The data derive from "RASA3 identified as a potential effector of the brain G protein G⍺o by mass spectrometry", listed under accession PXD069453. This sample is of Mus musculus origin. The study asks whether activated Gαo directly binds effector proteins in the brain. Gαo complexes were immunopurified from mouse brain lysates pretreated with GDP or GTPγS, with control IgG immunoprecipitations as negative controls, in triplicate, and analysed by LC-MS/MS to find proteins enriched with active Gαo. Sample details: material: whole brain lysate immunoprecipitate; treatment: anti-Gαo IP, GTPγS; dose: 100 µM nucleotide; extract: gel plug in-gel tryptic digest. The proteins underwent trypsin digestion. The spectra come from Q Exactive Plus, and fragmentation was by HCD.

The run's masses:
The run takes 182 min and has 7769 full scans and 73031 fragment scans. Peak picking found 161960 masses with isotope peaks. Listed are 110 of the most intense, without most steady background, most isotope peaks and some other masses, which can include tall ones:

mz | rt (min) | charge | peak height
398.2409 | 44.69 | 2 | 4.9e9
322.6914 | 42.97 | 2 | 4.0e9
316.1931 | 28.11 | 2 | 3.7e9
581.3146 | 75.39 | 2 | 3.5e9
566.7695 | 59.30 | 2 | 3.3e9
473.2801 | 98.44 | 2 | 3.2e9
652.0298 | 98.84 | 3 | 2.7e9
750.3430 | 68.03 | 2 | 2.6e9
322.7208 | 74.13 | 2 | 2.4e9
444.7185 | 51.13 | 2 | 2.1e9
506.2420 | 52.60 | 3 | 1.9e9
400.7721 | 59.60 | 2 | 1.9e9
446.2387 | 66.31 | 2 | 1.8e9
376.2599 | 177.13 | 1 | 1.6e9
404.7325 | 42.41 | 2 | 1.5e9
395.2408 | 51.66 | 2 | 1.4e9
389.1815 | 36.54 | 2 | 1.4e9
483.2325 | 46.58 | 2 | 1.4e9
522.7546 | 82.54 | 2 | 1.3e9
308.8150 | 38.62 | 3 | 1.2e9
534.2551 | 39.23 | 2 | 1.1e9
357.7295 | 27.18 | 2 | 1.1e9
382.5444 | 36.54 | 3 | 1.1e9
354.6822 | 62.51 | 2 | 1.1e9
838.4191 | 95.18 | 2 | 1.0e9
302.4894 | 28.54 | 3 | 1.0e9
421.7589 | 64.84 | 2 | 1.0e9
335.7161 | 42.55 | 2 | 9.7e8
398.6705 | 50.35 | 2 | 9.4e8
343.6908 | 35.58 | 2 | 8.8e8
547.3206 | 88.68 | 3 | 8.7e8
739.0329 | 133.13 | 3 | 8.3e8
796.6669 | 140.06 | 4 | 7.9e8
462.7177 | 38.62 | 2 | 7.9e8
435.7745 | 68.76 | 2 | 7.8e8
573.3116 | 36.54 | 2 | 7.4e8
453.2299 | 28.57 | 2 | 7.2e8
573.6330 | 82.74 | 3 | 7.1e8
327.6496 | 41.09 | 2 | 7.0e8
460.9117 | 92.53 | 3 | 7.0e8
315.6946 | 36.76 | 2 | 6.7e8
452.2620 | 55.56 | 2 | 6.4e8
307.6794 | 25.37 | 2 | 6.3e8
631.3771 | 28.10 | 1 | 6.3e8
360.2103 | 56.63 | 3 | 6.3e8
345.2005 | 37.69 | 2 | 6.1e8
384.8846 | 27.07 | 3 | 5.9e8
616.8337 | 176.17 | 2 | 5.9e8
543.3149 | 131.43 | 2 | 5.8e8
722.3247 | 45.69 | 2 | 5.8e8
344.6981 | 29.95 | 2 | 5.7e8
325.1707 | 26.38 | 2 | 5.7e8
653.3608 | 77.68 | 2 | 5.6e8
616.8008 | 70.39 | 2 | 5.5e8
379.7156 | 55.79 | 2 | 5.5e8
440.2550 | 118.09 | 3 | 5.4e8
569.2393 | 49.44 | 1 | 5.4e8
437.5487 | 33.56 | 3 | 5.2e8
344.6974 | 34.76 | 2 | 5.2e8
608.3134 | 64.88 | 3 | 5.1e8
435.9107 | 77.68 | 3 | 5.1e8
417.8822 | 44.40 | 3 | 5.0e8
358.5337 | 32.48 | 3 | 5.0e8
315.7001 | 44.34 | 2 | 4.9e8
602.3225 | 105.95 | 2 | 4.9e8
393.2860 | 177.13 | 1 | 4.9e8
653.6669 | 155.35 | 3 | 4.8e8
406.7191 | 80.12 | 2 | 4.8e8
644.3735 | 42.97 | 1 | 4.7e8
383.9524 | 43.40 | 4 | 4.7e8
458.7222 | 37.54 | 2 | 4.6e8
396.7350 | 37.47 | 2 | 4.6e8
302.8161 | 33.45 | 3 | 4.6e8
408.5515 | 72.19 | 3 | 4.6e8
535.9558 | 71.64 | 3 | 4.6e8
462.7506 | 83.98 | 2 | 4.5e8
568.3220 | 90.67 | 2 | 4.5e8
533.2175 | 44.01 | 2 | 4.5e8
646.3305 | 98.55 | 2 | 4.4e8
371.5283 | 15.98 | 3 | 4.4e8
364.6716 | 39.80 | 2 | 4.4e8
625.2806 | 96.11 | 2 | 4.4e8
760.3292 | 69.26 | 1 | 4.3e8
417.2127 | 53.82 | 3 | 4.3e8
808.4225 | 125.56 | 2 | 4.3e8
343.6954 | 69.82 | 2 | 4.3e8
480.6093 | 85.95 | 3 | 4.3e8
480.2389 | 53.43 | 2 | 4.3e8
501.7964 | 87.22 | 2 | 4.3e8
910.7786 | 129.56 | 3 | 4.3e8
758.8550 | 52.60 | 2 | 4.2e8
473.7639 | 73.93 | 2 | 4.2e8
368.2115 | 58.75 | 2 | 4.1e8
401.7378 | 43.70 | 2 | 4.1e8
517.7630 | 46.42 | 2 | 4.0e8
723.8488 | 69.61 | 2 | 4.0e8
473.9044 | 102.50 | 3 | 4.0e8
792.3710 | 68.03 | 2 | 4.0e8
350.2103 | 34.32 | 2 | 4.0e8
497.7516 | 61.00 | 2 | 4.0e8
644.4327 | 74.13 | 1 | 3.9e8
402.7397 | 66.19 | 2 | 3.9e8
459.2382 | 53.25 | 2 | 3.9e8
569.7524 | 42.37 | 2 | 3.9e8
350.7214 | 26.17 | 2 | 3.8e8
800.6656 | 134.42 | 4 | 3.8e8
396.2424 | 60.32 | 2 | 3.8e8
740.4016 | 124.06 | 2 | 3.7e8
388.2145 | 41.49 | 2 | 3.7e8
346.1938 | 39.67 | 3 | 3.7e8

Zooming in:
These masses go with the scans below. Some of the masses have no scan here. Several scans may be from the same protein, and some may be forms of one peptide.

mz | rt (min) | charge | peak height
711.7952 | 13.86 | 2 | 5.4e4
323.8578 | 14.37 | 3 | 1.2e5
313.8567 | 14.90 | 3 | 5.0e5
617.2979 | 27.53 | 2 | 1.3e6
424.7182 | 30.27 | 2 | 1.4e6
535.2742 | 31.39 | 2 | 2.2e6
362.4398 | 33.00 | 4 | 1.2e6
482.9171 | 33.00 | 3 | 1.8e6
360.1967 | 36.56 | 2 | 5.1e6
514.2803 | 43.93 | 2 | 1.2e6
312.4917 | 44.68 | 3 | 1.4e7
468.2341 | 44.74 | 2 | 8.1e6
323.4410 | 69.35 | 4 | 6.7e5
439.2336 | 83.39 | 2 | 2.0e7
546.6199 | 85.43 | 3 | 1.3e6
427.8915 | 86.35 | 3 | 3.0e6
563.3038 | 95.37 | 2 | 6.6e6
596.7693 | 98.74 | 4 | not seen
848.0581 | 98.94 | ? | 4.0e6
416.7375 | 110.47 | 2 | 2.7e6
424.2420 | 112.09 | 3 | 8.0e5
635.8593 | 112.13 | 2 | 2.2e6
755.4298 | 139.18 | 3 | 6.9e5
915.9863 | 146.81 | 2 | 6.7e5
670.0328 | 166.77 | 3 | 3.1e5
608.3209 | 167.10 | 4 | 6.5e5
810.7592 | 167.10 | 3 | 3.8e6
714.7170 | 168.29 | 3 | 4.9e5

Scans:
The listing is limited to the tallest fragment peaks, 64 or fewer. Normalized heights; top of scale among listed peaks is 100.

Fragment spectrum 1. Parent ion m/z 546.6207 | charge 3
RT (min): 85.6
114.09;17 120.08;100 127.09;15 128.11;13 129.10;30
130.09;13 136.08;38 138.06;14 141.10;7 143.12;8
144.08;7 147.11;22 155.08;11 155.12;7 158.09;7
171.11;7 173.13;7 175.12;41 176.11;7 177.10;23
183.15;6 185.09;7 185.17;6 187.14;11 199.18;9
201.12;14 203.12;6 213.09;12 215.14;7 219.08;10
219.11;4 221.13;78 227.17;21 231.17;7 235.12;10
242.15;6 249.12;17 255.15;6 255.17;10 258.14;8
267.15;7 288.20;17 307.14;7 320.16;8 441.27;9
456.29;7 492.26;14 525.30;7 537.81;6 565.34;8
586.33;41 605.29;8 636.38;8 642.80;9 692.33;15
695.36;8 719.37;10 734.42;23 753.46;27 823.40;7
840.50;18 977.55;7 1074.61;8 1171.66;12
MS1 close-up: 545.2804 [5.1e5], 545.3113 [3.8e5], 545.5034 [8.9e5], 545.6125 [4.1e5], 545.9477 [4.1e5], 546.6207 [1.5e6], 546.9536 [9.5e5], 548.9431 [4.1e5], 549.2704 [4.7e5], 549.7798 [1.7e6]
Interpretation: TFAM(ox)PPHSPSLIAPR [0.99]
Annotation:
immonium F 120.08
a2 221.13
y1 175.12
y11^2+ 586.33
y7 753.46
int. LI 227.17
y8 840.50
b2 249.12
int. SL 201.12
y11 1171.66
int. AM(ox) 219.08
int. PH 235.12
int. LI-CO 199.18
y10 1074.61
b3 320.16
int. SP 185.09
y1-NH3 158.09
y9 977.55
int. SL-CO 173.13
y4 456.29
y10^2+ 537.81
y2-NH3 255.15
int. FA 219.11

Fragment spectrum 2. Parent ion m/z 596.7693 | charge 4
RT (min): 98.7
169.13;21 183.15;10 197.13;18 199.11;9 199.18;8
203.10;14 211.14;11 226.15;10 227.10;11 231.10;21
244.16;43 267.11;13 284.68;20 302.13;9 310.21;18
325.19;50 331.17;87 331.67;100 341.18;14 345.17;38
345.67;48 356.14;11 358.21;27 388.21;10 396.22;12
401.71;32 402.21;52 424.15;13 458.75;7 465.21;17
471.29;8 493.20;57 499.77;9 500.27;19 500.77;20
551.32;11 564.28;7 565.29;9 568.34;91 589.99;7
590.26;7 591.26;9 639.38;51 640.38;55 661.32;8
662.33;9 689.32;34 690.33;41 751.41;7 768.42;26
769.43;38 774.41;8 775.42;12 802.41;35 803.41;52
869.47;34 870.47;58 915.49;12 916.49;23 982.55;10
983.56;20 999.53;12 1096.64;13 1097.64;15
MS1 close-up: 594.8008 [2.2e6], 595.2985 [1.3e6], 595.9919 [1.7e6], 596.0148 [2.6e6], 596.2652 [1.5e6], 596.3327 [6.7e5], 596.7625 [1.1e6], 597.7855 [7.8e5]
Interpretation: FQLSGQSIRAENDPEDSC(cam)SSR selected as M+1 [0.35]
Annotation:
y3-H2O 331.17
b9-NH3^2+ 500.77
b9-H2O^2+ 500.27
b9-H2O 999.53
y6^2+ 356.14
b6 isotope 662.33
b6 661.32

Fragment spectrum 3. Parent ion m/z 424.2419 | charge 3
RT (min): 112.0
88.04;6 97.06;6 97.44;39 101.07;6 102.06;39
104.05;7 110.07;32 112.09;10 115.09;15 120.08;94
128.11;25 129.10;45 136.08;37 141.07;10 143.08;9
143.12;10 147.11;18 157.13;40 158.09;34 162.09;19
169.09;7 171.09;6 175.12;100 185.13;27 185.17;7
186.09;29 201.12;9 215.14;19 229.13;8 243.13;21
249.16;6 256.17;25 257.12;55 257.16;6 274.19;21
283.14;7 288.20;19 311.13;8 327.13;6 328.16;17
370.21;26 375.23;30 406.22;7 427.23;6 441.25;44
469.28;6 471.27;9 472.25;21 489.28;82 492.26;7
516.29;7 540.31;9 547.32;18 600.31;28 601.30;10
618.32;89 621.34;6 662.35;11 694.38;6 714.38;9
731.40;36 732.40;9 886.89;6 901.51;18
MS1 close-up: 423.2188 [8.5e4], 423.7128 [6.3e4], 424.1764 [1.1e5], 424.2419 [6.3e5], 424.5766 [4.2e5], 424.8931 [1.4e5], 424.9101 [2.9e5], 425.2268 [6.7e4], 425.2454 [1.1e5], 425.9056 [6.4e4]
Interpretation: NAAIAVLENTVR [0.99]
Annotation:
y1 175.12
y5 618.32
y4 489.28
b3 257.12
b5 441.25
int. AI-CO 157.13
immonium E 102.06
y6 731.40
a2 158.09
y3 375.23
b2 186.09
y5-H2O 600.31
int. AI 185.13
b4 370.21
int. AAI 256.17
y2 274.19
y4-NH3 472.25
int. LE 243.13
int. LE-CO 215.14
y8 901.51
int. AA-CO 115.09
y5-NH3 601.30
immonium R-NH3 112.09
int. AA 143.08
b6 540.31
int. TV 201.12
y4-H2O 471.27
y6-NH3 714.38
a3 229.13

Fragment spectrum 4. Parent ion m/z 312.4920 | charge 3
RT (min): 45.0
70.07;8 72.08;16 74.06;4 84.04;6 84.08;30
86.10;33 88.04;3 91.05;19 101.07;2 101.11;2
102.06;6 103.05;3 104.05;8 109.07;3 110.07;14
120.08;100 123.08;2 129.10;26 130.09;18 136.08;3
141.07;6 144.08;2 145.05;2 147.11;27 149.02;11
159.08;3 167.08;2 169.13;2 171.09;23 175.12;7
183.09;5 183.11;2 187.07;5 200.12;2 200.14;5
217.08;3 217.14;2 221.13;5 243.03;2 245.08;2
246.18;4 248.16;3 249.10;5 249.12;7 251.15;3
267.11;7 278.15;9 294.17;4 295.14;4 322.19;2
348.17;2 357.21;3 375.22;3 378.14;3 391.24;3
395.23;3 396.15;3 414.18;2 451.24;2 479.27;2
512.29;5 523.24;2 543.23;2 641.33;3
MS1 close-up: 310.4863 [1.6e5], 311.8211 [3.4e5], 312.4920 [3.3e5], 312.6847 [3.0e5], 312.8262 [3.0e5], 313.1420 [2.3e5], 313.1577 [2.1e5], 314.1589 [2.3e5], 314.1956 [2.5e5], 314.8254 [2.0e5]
Interpretation: FFEHEVK [0.99]
Annotation:
immonium F 120.08
immonium K-NH3 84.08
y1 147.11
y1-H2O 129.10
y1-NH3 130.09
immonium V 72.08
immonium H 110.07
immonium E-H2O 84.04
immonium E 102.06
y4 512.29
b2 295.14
y2 246.18
y1^2+ 74.06
y3-H2O 357.21
y3 375.22
int. EHE-H2O 378.14
y5 641.33
int. EHE 396.15
b4-H2O 543.23
immonium K 101.11

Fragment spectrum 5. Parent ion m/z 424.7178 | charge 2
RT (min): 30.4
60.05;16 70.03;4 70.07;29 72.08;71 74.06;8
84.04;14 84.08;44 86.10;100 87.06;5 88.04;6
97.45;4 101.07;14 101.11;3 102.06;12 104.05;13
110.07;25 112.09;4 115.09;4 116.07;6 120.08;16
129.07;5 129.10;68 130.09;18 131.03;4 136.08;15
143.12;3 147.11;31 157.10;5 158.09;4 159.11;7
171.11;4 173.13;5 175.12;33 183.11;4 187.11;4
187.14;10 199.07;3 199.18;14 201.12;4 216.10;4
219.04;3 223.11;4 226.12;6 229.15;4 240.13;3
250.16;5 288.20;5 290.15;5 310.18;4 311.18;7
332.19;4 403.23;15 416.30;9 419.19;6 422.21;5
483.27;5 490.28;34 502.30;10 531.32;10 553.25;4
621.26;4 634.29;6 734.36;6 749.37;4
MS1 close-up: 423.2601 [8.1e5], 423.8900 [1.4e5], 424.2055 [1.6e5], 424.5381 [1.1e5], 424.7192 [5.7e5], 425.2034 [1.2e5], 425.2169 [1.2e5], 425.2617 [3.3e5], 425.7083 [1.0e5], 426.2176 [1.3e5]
Interpretation: unassigned

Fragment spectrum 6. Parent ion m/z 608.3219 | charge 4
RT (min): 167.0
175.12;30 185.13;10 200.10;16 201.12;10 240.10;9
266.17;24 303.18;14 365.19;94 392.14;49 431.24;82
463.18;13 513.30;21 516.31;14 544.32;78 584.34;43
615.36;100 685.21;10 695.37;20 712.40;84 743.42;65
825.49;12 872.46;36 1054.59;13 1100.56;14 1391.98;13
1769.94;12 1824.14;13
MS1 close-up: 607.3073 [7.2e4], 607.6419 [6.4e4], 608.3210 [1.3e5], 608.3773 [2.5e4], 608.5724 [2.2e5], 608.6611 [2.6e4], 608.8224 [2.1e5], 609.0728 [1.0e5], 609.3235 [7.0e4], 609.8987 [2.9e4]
Interpretation: KAEALAQISAAFEDLEQALQQR [0.99]
Annotation:
y5 615.36
b7 712.40
y3 431.24
y4 544.32
y6 743.42
int. FED 392.14
b6 584.34
y7 872.46
y1 175.12
b5 513.30
b7-NH3 695.37
int. AQ 200.10
y2 303.18
y9 1100.56
b11 1054.59
int. AFED 463.18
b8 825.49
int. IS 201.12
int. AL 185.13

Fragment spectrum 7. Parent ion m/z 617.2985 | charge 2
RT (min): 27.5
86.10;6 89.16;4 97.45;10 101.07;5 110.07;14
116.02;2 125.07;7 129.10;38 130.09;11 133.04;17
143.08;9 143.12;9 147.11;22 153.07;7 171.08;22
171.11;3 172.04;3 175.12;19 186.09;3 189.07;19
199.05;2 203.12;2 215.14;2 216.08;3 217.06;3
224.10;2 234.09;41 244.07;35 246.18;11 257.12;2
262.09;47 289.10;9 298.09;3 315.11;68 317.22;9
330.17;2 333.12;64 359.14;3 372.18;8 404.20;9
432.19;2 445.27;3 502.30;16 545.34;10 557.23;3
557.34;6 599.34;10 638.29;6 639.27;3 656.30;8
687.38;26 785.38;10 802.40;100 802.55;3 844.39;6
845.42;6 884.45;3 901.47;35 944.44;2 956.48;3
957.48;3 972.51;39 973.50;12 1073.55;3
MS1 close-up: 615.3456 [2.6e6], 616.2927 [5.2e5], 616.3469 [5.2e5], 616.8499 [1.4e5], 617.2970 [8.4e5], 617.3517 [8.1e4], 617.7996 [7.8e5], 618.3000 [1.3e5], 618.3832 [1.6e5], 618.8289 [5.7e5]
Interpretation: C(cam)TAVN(deam)GQGQAVK [0.98]
Annotation:
y8 802.40
b3-H2O 315.11
b3 333.12
b2 262.09
a2 234.09
y10 972.51
y1-H2O 129.10
b2-H2O 244.07
y9 901.47
y7 687.38
y1 147.11
a1 133.04
y5 502.30
y2 246.18
y1-NH3 130.09
y8-NH3 785.38
a4 404.20
int. AV-CO 143.12
y3 317.22
immonium Q 101.07
int. AV 171.11
y11 1073.55
int. GQ 186.09
y9-NH3 884.45
y4 445.27
b4 432.19
int. GQA 257.12

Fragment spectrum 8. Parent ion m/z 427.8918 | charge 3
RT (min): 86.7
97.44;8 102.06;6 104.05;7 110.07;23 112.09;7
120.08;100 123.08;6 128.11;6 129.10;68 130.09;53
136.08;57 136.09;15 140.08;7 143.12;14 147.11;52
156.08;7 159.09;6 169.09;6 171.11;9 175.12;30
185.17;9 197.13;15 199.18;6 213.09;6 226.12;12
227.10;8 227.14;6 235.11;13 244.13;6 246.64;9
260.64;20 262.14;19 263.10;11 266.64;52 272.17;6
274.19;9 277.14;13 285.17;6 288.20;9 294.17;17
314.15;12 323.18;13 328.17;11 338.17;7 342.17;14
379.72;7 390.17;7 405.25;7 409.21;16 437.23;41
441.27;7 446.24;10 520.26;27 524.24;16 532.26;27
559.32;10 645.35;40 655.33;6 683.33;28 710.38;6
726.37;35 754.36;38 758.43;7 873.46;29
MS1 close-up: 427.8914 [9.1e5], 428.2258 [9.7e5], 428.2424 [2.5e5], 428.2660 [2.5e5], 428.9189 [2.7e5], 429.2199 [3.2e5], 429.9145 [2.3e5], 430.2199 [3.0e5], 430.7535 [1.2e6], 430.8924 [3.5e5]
Interpretation: unassigned

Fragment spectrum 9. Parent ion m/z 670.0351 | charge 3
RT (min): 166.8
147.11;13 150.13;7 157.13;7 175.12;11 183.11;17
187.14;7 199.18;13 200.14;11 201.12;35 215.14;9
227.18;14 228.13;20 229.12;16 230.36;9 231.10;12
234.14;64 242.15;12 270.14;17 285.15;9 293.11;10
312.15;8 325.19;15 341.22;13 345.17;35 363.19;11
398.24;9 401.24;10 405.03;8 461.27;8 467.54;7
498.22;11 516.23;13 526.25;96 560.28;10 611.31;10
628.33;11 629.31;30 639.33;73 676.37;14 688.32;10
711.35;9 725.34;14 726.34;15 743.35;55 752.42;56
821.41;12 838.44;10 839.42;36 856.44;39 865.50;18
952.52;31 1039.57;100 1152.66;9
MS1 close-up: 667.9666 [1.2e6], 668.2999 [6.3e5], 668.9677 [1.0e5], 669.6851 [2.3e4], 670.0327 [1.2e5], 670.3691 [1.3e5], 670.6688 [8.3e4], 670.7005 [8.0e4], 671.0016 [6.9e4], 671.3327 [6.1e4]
Interpretation: LDTEGINLLSSLLLYESK [0.99]
Annotation:
y9 1039.57
y4 526.25
y5 639.33
y2 234.14
y6 752.42
b7 743.35
b8 856.44
b8-NH3 839.42
a2 201.12
y3-H2O 345.17
b6 629.31
int. IN 228.13
y7 865.50
b2 229.12
b7-NH3 726.34
b7-H2O 725.34
int. LL 227.18
int. LL-CO 199.18
y1 147.11
int. INL 341.22
b5 516.23
int. TE 231.10
b5-H2O 498.22
y3 363.19
int. IN-CO 200.14
b6-H2O 611.31
int. YE 293.11
int. LLSS 401.24
int. GIN 285.15
int. GINL 398.24
y10 1152.66
b3-H2O 312.15

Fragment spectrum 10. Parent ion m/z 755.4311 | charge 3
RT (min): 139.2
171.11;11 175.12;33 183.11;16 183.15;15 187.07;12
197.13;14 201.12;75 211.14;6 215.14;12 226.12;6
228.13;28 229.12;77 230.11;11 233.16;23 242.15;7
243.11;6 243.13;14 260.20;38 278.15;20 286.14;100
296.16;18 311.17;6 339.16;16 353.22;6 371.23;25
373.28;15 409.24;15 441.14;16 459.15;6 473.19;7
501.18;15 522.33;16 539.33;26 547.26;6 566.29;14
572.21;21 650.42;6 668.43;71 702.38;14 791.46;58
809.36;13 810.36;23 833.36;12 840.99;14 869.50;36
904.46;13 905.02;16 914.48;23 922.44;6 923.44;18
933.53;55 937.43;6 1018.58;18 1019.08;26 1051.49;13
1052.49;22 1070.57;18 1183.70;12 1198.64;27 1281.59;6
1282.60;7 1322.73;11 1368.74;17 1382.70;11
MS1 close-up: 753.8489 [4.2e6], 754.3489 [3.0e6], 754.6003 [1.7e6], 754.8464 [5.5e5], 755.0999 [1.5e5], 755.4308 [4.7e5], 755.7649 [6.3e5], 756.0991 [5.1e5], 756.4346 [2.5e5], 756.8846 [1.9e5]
Interpretation: VEGLGAGVGGAGRPFGLTPPTILK [0.99]
Annotation:
b3 286.14
b2 229.12
a2 201.12
y6 668.43
y16^2+ 791.46
y20^2+ 933.53
y2 260.20
y18^2+ 869.50
int. GLG 228.13
y22^2+ isotope 1019.08
int. TPP-H2O 278.15
int. TPP 296.16
y22^2+ 1018.58
int. PPTIL 522.33
y19^2+ 905.02
y3 373.28
int. LTPP 409.24
int. LT-H2O 197.13
b7-H2O 566.29
y17^2+ 840.99
y11 1183.70
int. LT 215.14
int. EG 187.07
int. GL 171.11
b16 1382.70
int. LGA 242.15
int. GGAG 243.11
y6-H2O 650.42

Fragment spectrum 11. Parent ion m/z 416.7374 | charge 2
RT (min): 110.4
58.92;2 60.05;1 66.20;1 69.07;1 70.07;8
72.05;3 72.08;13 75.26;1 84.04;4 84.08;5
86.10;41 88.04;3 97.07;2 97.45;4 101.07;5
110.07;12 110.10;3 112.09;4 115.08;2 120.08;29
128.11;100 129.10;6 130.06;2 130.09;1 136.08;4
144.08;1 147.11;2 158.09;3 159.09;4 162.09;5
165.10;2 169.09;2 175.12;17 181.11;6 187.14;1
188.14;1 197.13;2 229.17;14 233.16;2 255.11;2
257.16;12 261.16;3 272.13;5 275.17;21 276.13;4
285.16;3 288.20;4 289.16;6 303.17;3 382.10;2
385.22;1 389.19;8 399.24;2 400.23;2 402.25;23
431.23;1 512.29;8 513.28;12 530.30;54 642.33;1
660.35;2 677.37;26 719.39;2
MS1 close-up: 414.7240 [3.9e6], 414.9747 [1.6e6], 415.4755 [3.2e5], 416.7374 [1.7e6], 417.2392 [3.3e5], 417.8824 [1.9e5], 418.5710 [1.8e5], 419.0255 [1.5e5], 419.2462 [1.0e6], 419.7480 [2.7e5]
Interpretation: no reliable match

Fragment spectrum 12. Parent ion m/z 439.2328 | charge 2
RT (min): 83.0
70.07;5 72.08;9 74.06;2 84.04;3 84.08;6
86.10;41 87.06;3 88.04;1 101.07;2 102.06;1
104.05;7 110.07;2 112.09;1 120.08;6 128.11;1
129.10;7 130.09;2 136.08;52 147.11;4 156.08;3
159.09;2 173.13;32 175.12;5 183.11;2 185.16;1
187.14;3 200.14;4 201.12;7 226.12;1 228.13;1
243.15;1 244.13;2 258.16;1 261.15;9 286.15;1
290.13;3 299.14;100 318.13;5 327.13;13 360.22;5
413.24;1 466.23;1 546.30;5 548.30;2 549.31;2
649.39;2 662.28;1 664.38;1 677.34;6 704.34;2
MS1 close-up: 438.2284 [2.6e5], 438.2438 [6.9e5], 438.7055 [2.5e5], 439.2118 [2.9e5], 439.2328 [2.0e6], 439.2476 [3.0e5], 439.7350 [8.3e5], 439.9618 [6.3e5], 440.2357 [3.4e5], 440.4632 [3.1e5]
Interpretation: SLMWVNK [0.99]
Annotation:
immonium L/I 86.10
a2 173.13
y2 261.15
immonium V 72.08
b2 201.12
immonium M 104.05
y1-H2O 129.10
y5 677.34
immonium K-NH3 84.08
y3 360.22
y4 546.30
y1 147.11
immonium N 87.06
y1-NH3 130.09
b2-H2O 183.11
immonium W 159.09
y2-NH3 244.13
y2-H2O 243.15

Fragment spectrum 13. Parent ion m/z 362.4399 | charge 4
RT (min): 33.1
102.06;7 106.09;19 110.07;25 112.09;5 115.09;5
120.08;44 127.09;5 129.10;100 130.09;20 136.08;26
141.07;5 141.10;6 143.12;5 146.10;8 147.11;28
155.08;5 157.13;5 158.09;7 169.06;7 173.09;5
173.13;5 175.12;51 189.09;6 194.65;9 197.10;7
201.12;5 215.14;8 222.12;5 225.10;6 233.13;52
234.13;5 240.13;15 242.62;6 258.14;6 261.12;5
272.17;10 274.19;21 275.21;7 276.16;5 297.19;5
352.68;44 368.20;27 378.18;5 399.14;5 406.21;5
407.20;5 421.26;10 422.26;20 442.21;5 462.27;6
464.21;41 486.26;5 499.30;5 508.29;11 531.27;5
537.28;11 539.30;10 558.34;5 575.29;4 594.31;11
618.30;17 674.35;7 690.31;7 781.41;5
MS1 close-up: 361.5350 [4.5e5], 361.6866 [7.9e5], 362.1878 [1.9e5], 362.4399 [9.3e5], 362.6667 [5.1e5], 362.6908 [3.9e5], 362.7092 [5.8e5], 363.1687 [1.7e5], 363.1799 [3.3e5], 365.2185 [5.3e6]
Interpretation: GRPGPVAGHSQMPR [0.99]
Annotation:
b5^2+ 233.13
y1 175.12
b4 368.20
immonium H 110.07
y5 618.30
y2 272.17
y1-NH3 158.09
b2-NH3 197.10
y4 531.27
y6^2+ 378.18
immonium R-NH3 112.09
y8^2+ 442.21

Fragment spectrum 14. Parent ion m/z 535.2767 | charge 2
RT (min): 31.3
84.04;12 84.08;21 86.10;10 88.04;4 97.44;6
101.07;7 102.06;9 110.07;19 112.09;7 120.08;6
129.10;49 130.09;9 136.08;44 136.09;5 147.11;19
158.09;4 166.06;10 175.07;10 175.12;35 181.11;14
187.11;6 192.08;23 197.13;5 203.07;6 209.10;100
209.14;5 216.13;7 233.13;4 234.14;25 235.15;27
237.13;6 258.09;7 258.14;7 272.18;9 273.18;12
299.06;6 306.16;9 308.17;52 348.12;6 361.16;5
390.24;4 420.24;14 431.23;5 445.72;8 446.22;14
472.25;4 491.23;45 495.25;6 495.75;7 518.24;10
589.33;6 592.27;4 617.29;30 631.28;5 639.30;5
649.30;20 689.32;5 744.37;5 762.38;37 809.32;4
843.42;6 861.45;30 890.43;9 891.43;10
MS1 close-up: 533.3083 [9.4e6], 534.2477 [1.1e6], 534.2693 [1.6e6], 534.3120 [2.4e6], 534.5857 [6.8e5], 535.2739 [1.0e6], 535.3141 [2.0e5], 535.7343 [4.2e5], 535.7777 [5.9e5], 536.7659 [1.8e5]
Interpretation: AHVIGTPC(cam)SK [0.99]
Annotation:
b2 209.10
b3 308.17
y1-H2O 129.10
y4 491.23
y7 762.38
y8 861.45
y2 234.14
immonium K-NH3 84.08
y6 649.30
y1 147.11
immonium H 110.07
a2 181.11
immonium L/I 86.10
y1-NH3 130.09
int. PC(cam) 258.09
y2-H2O 216.13
int. HV 237.13
int. HV-CO 209.14
y6-H2O 631.28
y7-H2O 744.37
y5 592.27

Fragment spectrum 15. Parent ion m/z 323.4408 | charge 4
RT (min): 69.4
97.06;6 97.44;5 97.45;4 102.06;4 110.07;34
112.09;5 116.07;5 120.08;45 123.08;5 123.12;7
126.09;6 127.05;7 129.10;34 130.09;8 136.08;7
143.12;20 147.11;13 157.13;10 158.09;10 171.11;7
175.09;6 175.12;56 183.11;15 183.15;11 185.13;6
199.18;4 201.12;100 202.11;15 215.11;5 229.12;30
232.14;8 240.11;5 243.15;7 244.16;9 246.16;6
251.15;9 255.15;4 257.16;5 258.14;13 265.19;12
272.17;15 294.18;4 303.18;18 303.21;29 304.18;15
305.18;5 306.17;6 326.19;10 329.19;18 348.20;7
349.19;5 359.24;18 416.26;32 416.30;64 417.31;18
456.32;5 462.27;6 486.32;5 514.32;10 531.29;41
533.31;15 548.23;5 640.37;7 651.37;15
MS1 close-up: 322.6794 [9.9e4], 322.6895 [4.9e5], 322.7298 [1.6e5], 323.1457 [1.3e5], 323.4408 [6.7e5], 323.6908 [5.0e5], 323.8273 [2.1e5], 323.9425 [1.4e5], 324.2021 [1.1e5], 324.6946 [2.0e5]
Interpretation: RFPLHPLTGPR [0.99]
Annotation:
y1 175.12
immonium F 120.08
immonium H 110.07
y3 329.19
b2 304.18
y2 272.17
b5 651.37
b5^2+ 326.19
b4 514.32
y1-NH3 158.09
y6 640.37
int. PLH 348.20
immonium R-NH3 112.09
a4 486.32
y2-NH3 255.15

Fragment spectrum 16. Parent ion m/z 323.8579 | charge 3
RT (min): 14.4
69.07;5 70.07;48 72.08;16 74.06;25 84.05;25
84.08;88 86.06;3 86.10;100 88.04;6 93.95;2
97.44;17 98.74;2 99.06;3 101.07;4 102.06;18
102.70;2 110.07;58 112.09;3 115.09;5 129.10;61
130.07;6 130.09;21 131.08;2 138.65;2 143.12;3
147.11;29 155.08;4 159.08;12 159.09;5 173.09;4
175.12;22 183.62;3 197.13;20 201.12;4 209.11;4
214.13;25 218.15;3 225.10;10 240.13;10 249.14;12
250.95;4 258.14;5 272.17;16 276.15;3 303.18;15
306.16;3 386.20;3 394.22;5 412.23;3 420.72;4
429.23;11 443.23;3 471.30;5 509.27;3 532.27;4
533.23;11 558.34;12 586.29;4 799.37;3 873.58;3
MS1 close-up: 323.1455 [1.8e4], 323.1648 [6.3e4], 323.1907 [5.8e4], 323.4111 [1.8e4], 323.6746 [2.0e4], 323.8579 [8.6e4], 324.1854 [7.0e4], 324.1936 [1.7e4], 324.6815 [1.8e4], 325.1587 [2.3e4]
Interpretation: RGPTSARPK [0.95]
Annotation:
immonium K-NH3 84.08
y1-H2O 129.10
immonium P 70.07
y1 147.11
b2 214.13
y1^2+ 74.06
y1-NH3 130.09
y5 558.34
y4 471.30
b4-H2O 394.22
immonium R-NH3 112.09
b2-NH3^2+ 99.06
b4 412.23

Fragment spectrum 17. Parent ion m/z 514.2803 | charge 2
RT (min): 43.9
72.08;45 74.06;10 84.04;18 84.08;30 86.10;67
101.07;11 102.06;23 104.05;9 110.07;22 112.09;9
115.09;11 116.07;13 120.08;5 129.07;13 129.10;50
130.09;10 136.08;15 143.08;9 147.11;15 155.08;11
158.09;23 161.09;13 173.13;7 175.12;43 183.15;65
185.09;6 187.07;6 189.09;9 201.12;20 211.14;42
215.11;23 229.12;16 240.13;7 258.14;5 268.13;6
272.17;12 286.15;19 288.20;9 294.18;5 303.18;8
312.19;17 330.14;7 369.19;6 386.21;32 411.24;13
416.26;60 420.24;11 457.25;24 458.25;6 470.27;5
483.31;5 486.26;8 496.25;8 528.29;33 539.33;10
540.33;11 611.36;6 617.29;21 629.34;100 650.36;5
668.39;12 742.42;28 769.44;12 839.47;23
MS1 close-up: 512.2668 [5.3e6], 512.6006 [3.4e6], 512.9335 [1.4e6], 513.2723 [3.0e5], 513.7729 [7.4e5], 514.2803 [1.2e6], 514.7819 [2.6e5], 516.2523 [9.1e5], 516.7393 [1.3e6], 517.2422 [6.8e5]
Interpretation: STPLTAAPGGR [0.99]
Annotation:
y7 629.34
immonium L/I 86.10
y1 175.12
y6 528.29
y4 386.21
y8 742.42
y5 457.25
y1-NH3 158.09
y9 839.47
y2-NH3 215.11
int. TPL 312.19
y9-H2O^2+ 411.24
a2 161.09
y9^2+ 420.24
immonium T 74.06
immonium R-NH3 112.09
b2 189.09
int. AAP 240.13
y4-NH3 369.19
b3-H2O 268.13
int. TPL-H2O 294.18
a3 258.14

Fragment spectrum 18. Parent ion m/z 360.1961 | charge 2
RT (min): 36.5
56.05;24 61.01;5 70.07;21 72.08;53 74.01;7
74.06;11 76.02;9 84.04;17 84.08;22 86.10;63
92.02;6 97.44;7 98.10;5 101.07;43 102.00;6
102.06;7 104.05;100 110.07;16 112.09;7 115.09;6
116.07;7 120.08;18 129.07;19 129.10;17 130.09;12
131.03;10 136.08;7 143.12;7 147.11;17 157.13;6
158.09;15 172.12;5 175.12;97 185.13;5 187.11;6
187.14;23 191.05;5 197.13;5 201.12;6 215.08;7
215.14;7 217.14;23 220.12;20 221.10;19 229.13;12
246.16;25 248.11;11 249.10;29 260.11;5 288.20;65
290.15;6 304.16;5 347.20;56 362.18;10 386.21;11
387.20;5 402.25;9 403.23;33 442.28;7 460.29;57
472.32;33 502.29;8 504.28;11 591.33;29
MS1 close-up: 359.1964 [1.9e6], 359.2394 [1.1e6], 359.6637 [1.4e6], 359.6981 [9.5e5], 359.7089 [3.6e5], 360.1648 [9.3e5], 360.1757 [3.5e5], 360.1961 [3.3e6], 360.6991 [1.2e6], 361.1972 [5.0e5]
Interpretation: GAMLTAR [0.99]
Annotation:
immonium M 104.05
y1 175.12
immonium L/I 86.10
y4 460.29
y3 347.20
a2 101.07
y5 591.33
y2 246.16
int. LT-CO 187.14
b2 129.07
y1-NH3 158.09
y2-NH3 229.13
immonium T 74.06
immonium R-NH3 112.09
int. LT 215.14
y4-H2O 442.28
b3 260.11
int. LT-H2O 197.13

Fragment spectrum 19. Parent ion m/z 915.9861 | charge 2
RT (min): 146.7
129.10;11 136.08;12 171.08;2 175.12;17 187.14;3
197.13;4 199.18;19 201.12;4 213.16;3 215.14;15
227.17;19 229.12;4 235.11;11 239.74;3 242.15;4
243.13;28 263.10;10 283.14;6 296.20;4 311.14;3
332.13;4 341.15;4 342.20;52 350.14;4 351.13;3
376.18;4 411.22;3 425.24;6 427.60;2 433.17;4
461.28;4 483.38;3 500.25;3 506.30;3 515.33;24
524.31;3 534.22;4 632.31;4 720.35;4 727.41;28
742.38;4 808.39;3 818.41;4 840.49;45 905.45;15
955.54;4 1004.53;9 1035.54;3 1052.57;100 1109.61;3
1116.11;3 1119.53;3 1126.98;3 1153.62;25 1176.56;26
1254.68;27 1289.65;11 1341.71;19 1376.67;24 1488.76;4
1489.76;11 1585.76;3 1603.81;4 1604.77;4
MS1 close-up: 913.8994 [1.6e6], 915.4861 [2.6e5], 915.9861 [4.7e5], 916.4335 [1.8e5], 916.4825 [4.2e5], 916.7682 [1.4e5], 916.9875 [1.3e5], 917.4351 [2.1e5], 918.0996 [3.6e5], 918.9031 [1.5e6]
Interpretation: ELVISIGDVSVSC(cam)PSLR [0.98]
Annotation:
b3 342.20
b2 243.13
y11 1176.56
y13 1376.67
y1 175.12
a2 215.14
y8 905.45
y14 1489.76
y12 1289.65
y9 1004.53
y7 818.41
y5 632.31
y10 1119.53
b5-H2O 524.31
Likely also present: ILDFSTTPDLPDQVLR (2+, m/z 915.49): b2 227.17, y4 515.33, y6 727.41, y7 840.49, y9 1052.57, y10 1153.62, y13 1488.76

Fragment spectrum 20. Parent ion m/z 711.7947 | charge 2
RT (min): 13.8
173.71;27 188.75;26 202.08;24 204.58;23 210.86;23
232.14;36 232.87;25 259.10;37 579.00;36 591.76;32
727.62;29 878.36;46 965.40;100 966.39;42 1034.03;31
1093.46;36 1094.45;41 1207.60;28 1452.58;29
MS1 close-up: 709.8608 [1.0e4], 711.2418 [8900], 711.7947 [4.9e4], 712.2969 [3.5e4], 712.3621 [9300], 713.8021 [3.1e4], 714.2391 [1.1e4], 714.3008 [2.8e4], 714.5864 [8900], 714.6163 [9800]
Interpretation: NSGAGASGGSGSGEN(deam)GR [0.90]
Annotation:
y11 965.40
y10 878.36
b3 259.10
y13 1093.46
y2 232.14
b2 202.08

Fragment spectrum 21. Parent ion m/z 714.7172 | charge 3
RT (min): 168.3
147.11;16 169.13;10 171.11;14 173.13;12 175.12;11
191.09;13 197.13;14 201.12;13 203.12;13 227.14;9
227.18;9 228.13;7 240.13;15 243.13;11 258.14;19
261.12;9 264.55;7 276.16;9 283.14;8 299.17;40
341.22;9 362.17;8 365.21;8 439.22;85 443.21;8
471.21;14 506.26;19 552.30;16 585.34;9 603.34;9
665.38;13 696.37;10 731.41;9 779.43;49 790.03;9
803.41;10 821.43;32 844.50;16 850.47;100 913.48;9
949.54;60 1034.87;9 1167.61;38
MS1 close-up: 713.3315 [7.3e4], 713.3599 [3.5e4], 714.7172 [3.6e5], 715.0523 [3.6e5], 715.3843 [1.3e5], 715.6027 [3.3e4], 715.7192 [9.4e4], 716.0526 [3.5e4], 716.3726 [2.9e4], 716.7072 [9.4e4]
Interpretation: QIKPYTLMSMVANLLYEK [0.99]
Annotation:
y7 850.47
y3 439.22
y8 949.54
y6 779.43
int. ANL 299.17
y10 1167.61
y2-H2O 258.14
y4 552.30
b7 844.50
y1 147.11
int. VA 171.11
b6 731.41
y2 276.16
int. LL 227.18
int. PY 261.12
int. NLL 341.22
int. PYT 362.17
int. NL 228.13

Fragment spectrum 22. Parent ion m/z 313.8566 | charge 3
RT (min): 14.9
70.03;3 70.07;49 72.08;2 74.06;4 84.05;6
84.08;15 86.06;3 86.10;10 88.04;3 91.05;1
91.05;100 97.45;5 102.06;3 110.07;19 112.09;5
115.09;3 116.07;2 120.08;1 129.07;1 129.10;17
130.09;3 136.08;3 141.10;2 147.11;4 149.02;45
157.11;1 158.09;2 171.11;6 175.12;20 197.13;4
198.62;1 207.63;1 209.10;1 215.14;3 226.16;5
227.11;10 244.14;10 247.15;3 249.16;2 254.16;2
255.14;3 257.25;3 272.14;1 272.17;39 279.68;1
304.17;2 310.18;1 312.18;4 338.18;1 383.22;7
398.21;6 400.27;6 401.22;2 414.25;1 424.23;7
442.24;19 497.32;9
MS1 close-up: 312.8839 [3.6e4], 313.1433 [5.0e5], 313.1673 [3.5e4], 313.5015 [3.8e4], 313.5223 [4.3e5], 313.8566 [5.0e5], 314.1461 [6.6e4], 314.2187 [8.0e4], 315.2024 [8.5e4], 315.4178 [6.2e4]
Interpretation: unassigned

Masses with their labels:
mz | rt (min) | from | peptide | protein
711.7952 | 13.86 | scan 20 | NSGAGASGGSGSGEN(deam)GR | Gria1
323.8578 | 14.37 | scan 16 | RGPTSARPK | Arhgef17
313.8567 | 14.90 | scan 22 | unassigned | -
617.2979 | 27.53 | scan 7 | C(cam)TAVN(deam)GQGQAVK | Icam5
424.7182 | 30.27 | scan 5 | unassigned | -
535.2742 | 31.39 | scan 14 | AHVIGTPC(cam)SK | Omg
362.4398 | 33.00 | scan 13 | GRPGPVAGHSQMPR | Sec31a
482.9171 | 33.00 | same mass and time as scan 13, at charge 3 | GRPGPVAGHSQMPR | Sec31a
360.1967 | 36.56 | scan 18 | GAMLTAR | Icam5
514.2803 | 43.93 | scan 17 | STPLTAAPGGR | Vti1b
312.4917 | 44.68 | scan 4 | FFEHEVK | Atp6v0d1
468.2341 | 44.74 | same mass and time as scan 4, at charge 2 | FFEHEVK | Atp6v0d1
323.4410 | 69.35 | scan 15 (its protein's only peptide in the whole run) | RFPLHPLTGPR | Anks1b (or a close relative) (rests on one peptide)
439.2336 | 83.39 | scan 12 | SLMWVNK | Cnrip1
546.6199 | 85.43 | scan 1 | TFAM(ox)PPHSPSLIAPR | Icam5
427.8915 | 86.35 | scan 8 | unassigned | -
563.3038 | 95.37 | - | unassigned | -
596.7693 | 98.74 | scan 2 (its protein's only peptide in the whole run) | FQLSGQSIRAENDPEDSC(cam)SSR selected as M+1 (only a guess) | Cep192, if the peptide is right (rests on one peptide)
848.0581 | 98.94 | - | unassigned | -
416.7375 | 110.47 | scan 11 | unassigned | -
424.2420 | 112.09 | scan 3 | NAAIAVLENTVR | Ccdc92
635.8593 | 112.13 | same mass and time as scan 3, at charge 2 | NAAIAVLENTVR | Ccdc92
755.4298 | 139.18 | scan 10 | VEGLGAGVGGAGRPFGLTPPTILK | Shank3
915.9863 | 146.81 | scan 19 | ELVISIGDVSVSC(cam)PSLR | Rgs7bp
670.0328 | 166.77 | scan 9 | LDTEGINLLSSLLLYESK | Cdk18
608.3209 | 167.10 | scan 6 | KAEALAQISAAFEDLEQALQQR | Trim3
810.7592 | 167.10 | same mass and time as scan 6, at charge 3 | KAEALAQISAAFEDLEQALQQR | Trim3
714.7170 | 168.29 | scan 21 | QIKPYTLMSMVANLLYEK | Psmb3

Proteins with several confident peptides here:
- Scans 1, 7 and 18: 3 peptides of Intercellular adhesion molecule 5 (Icam5, Q60625). These scans cover residues 178-184, 223-237 and 470-481 of its 917 residues.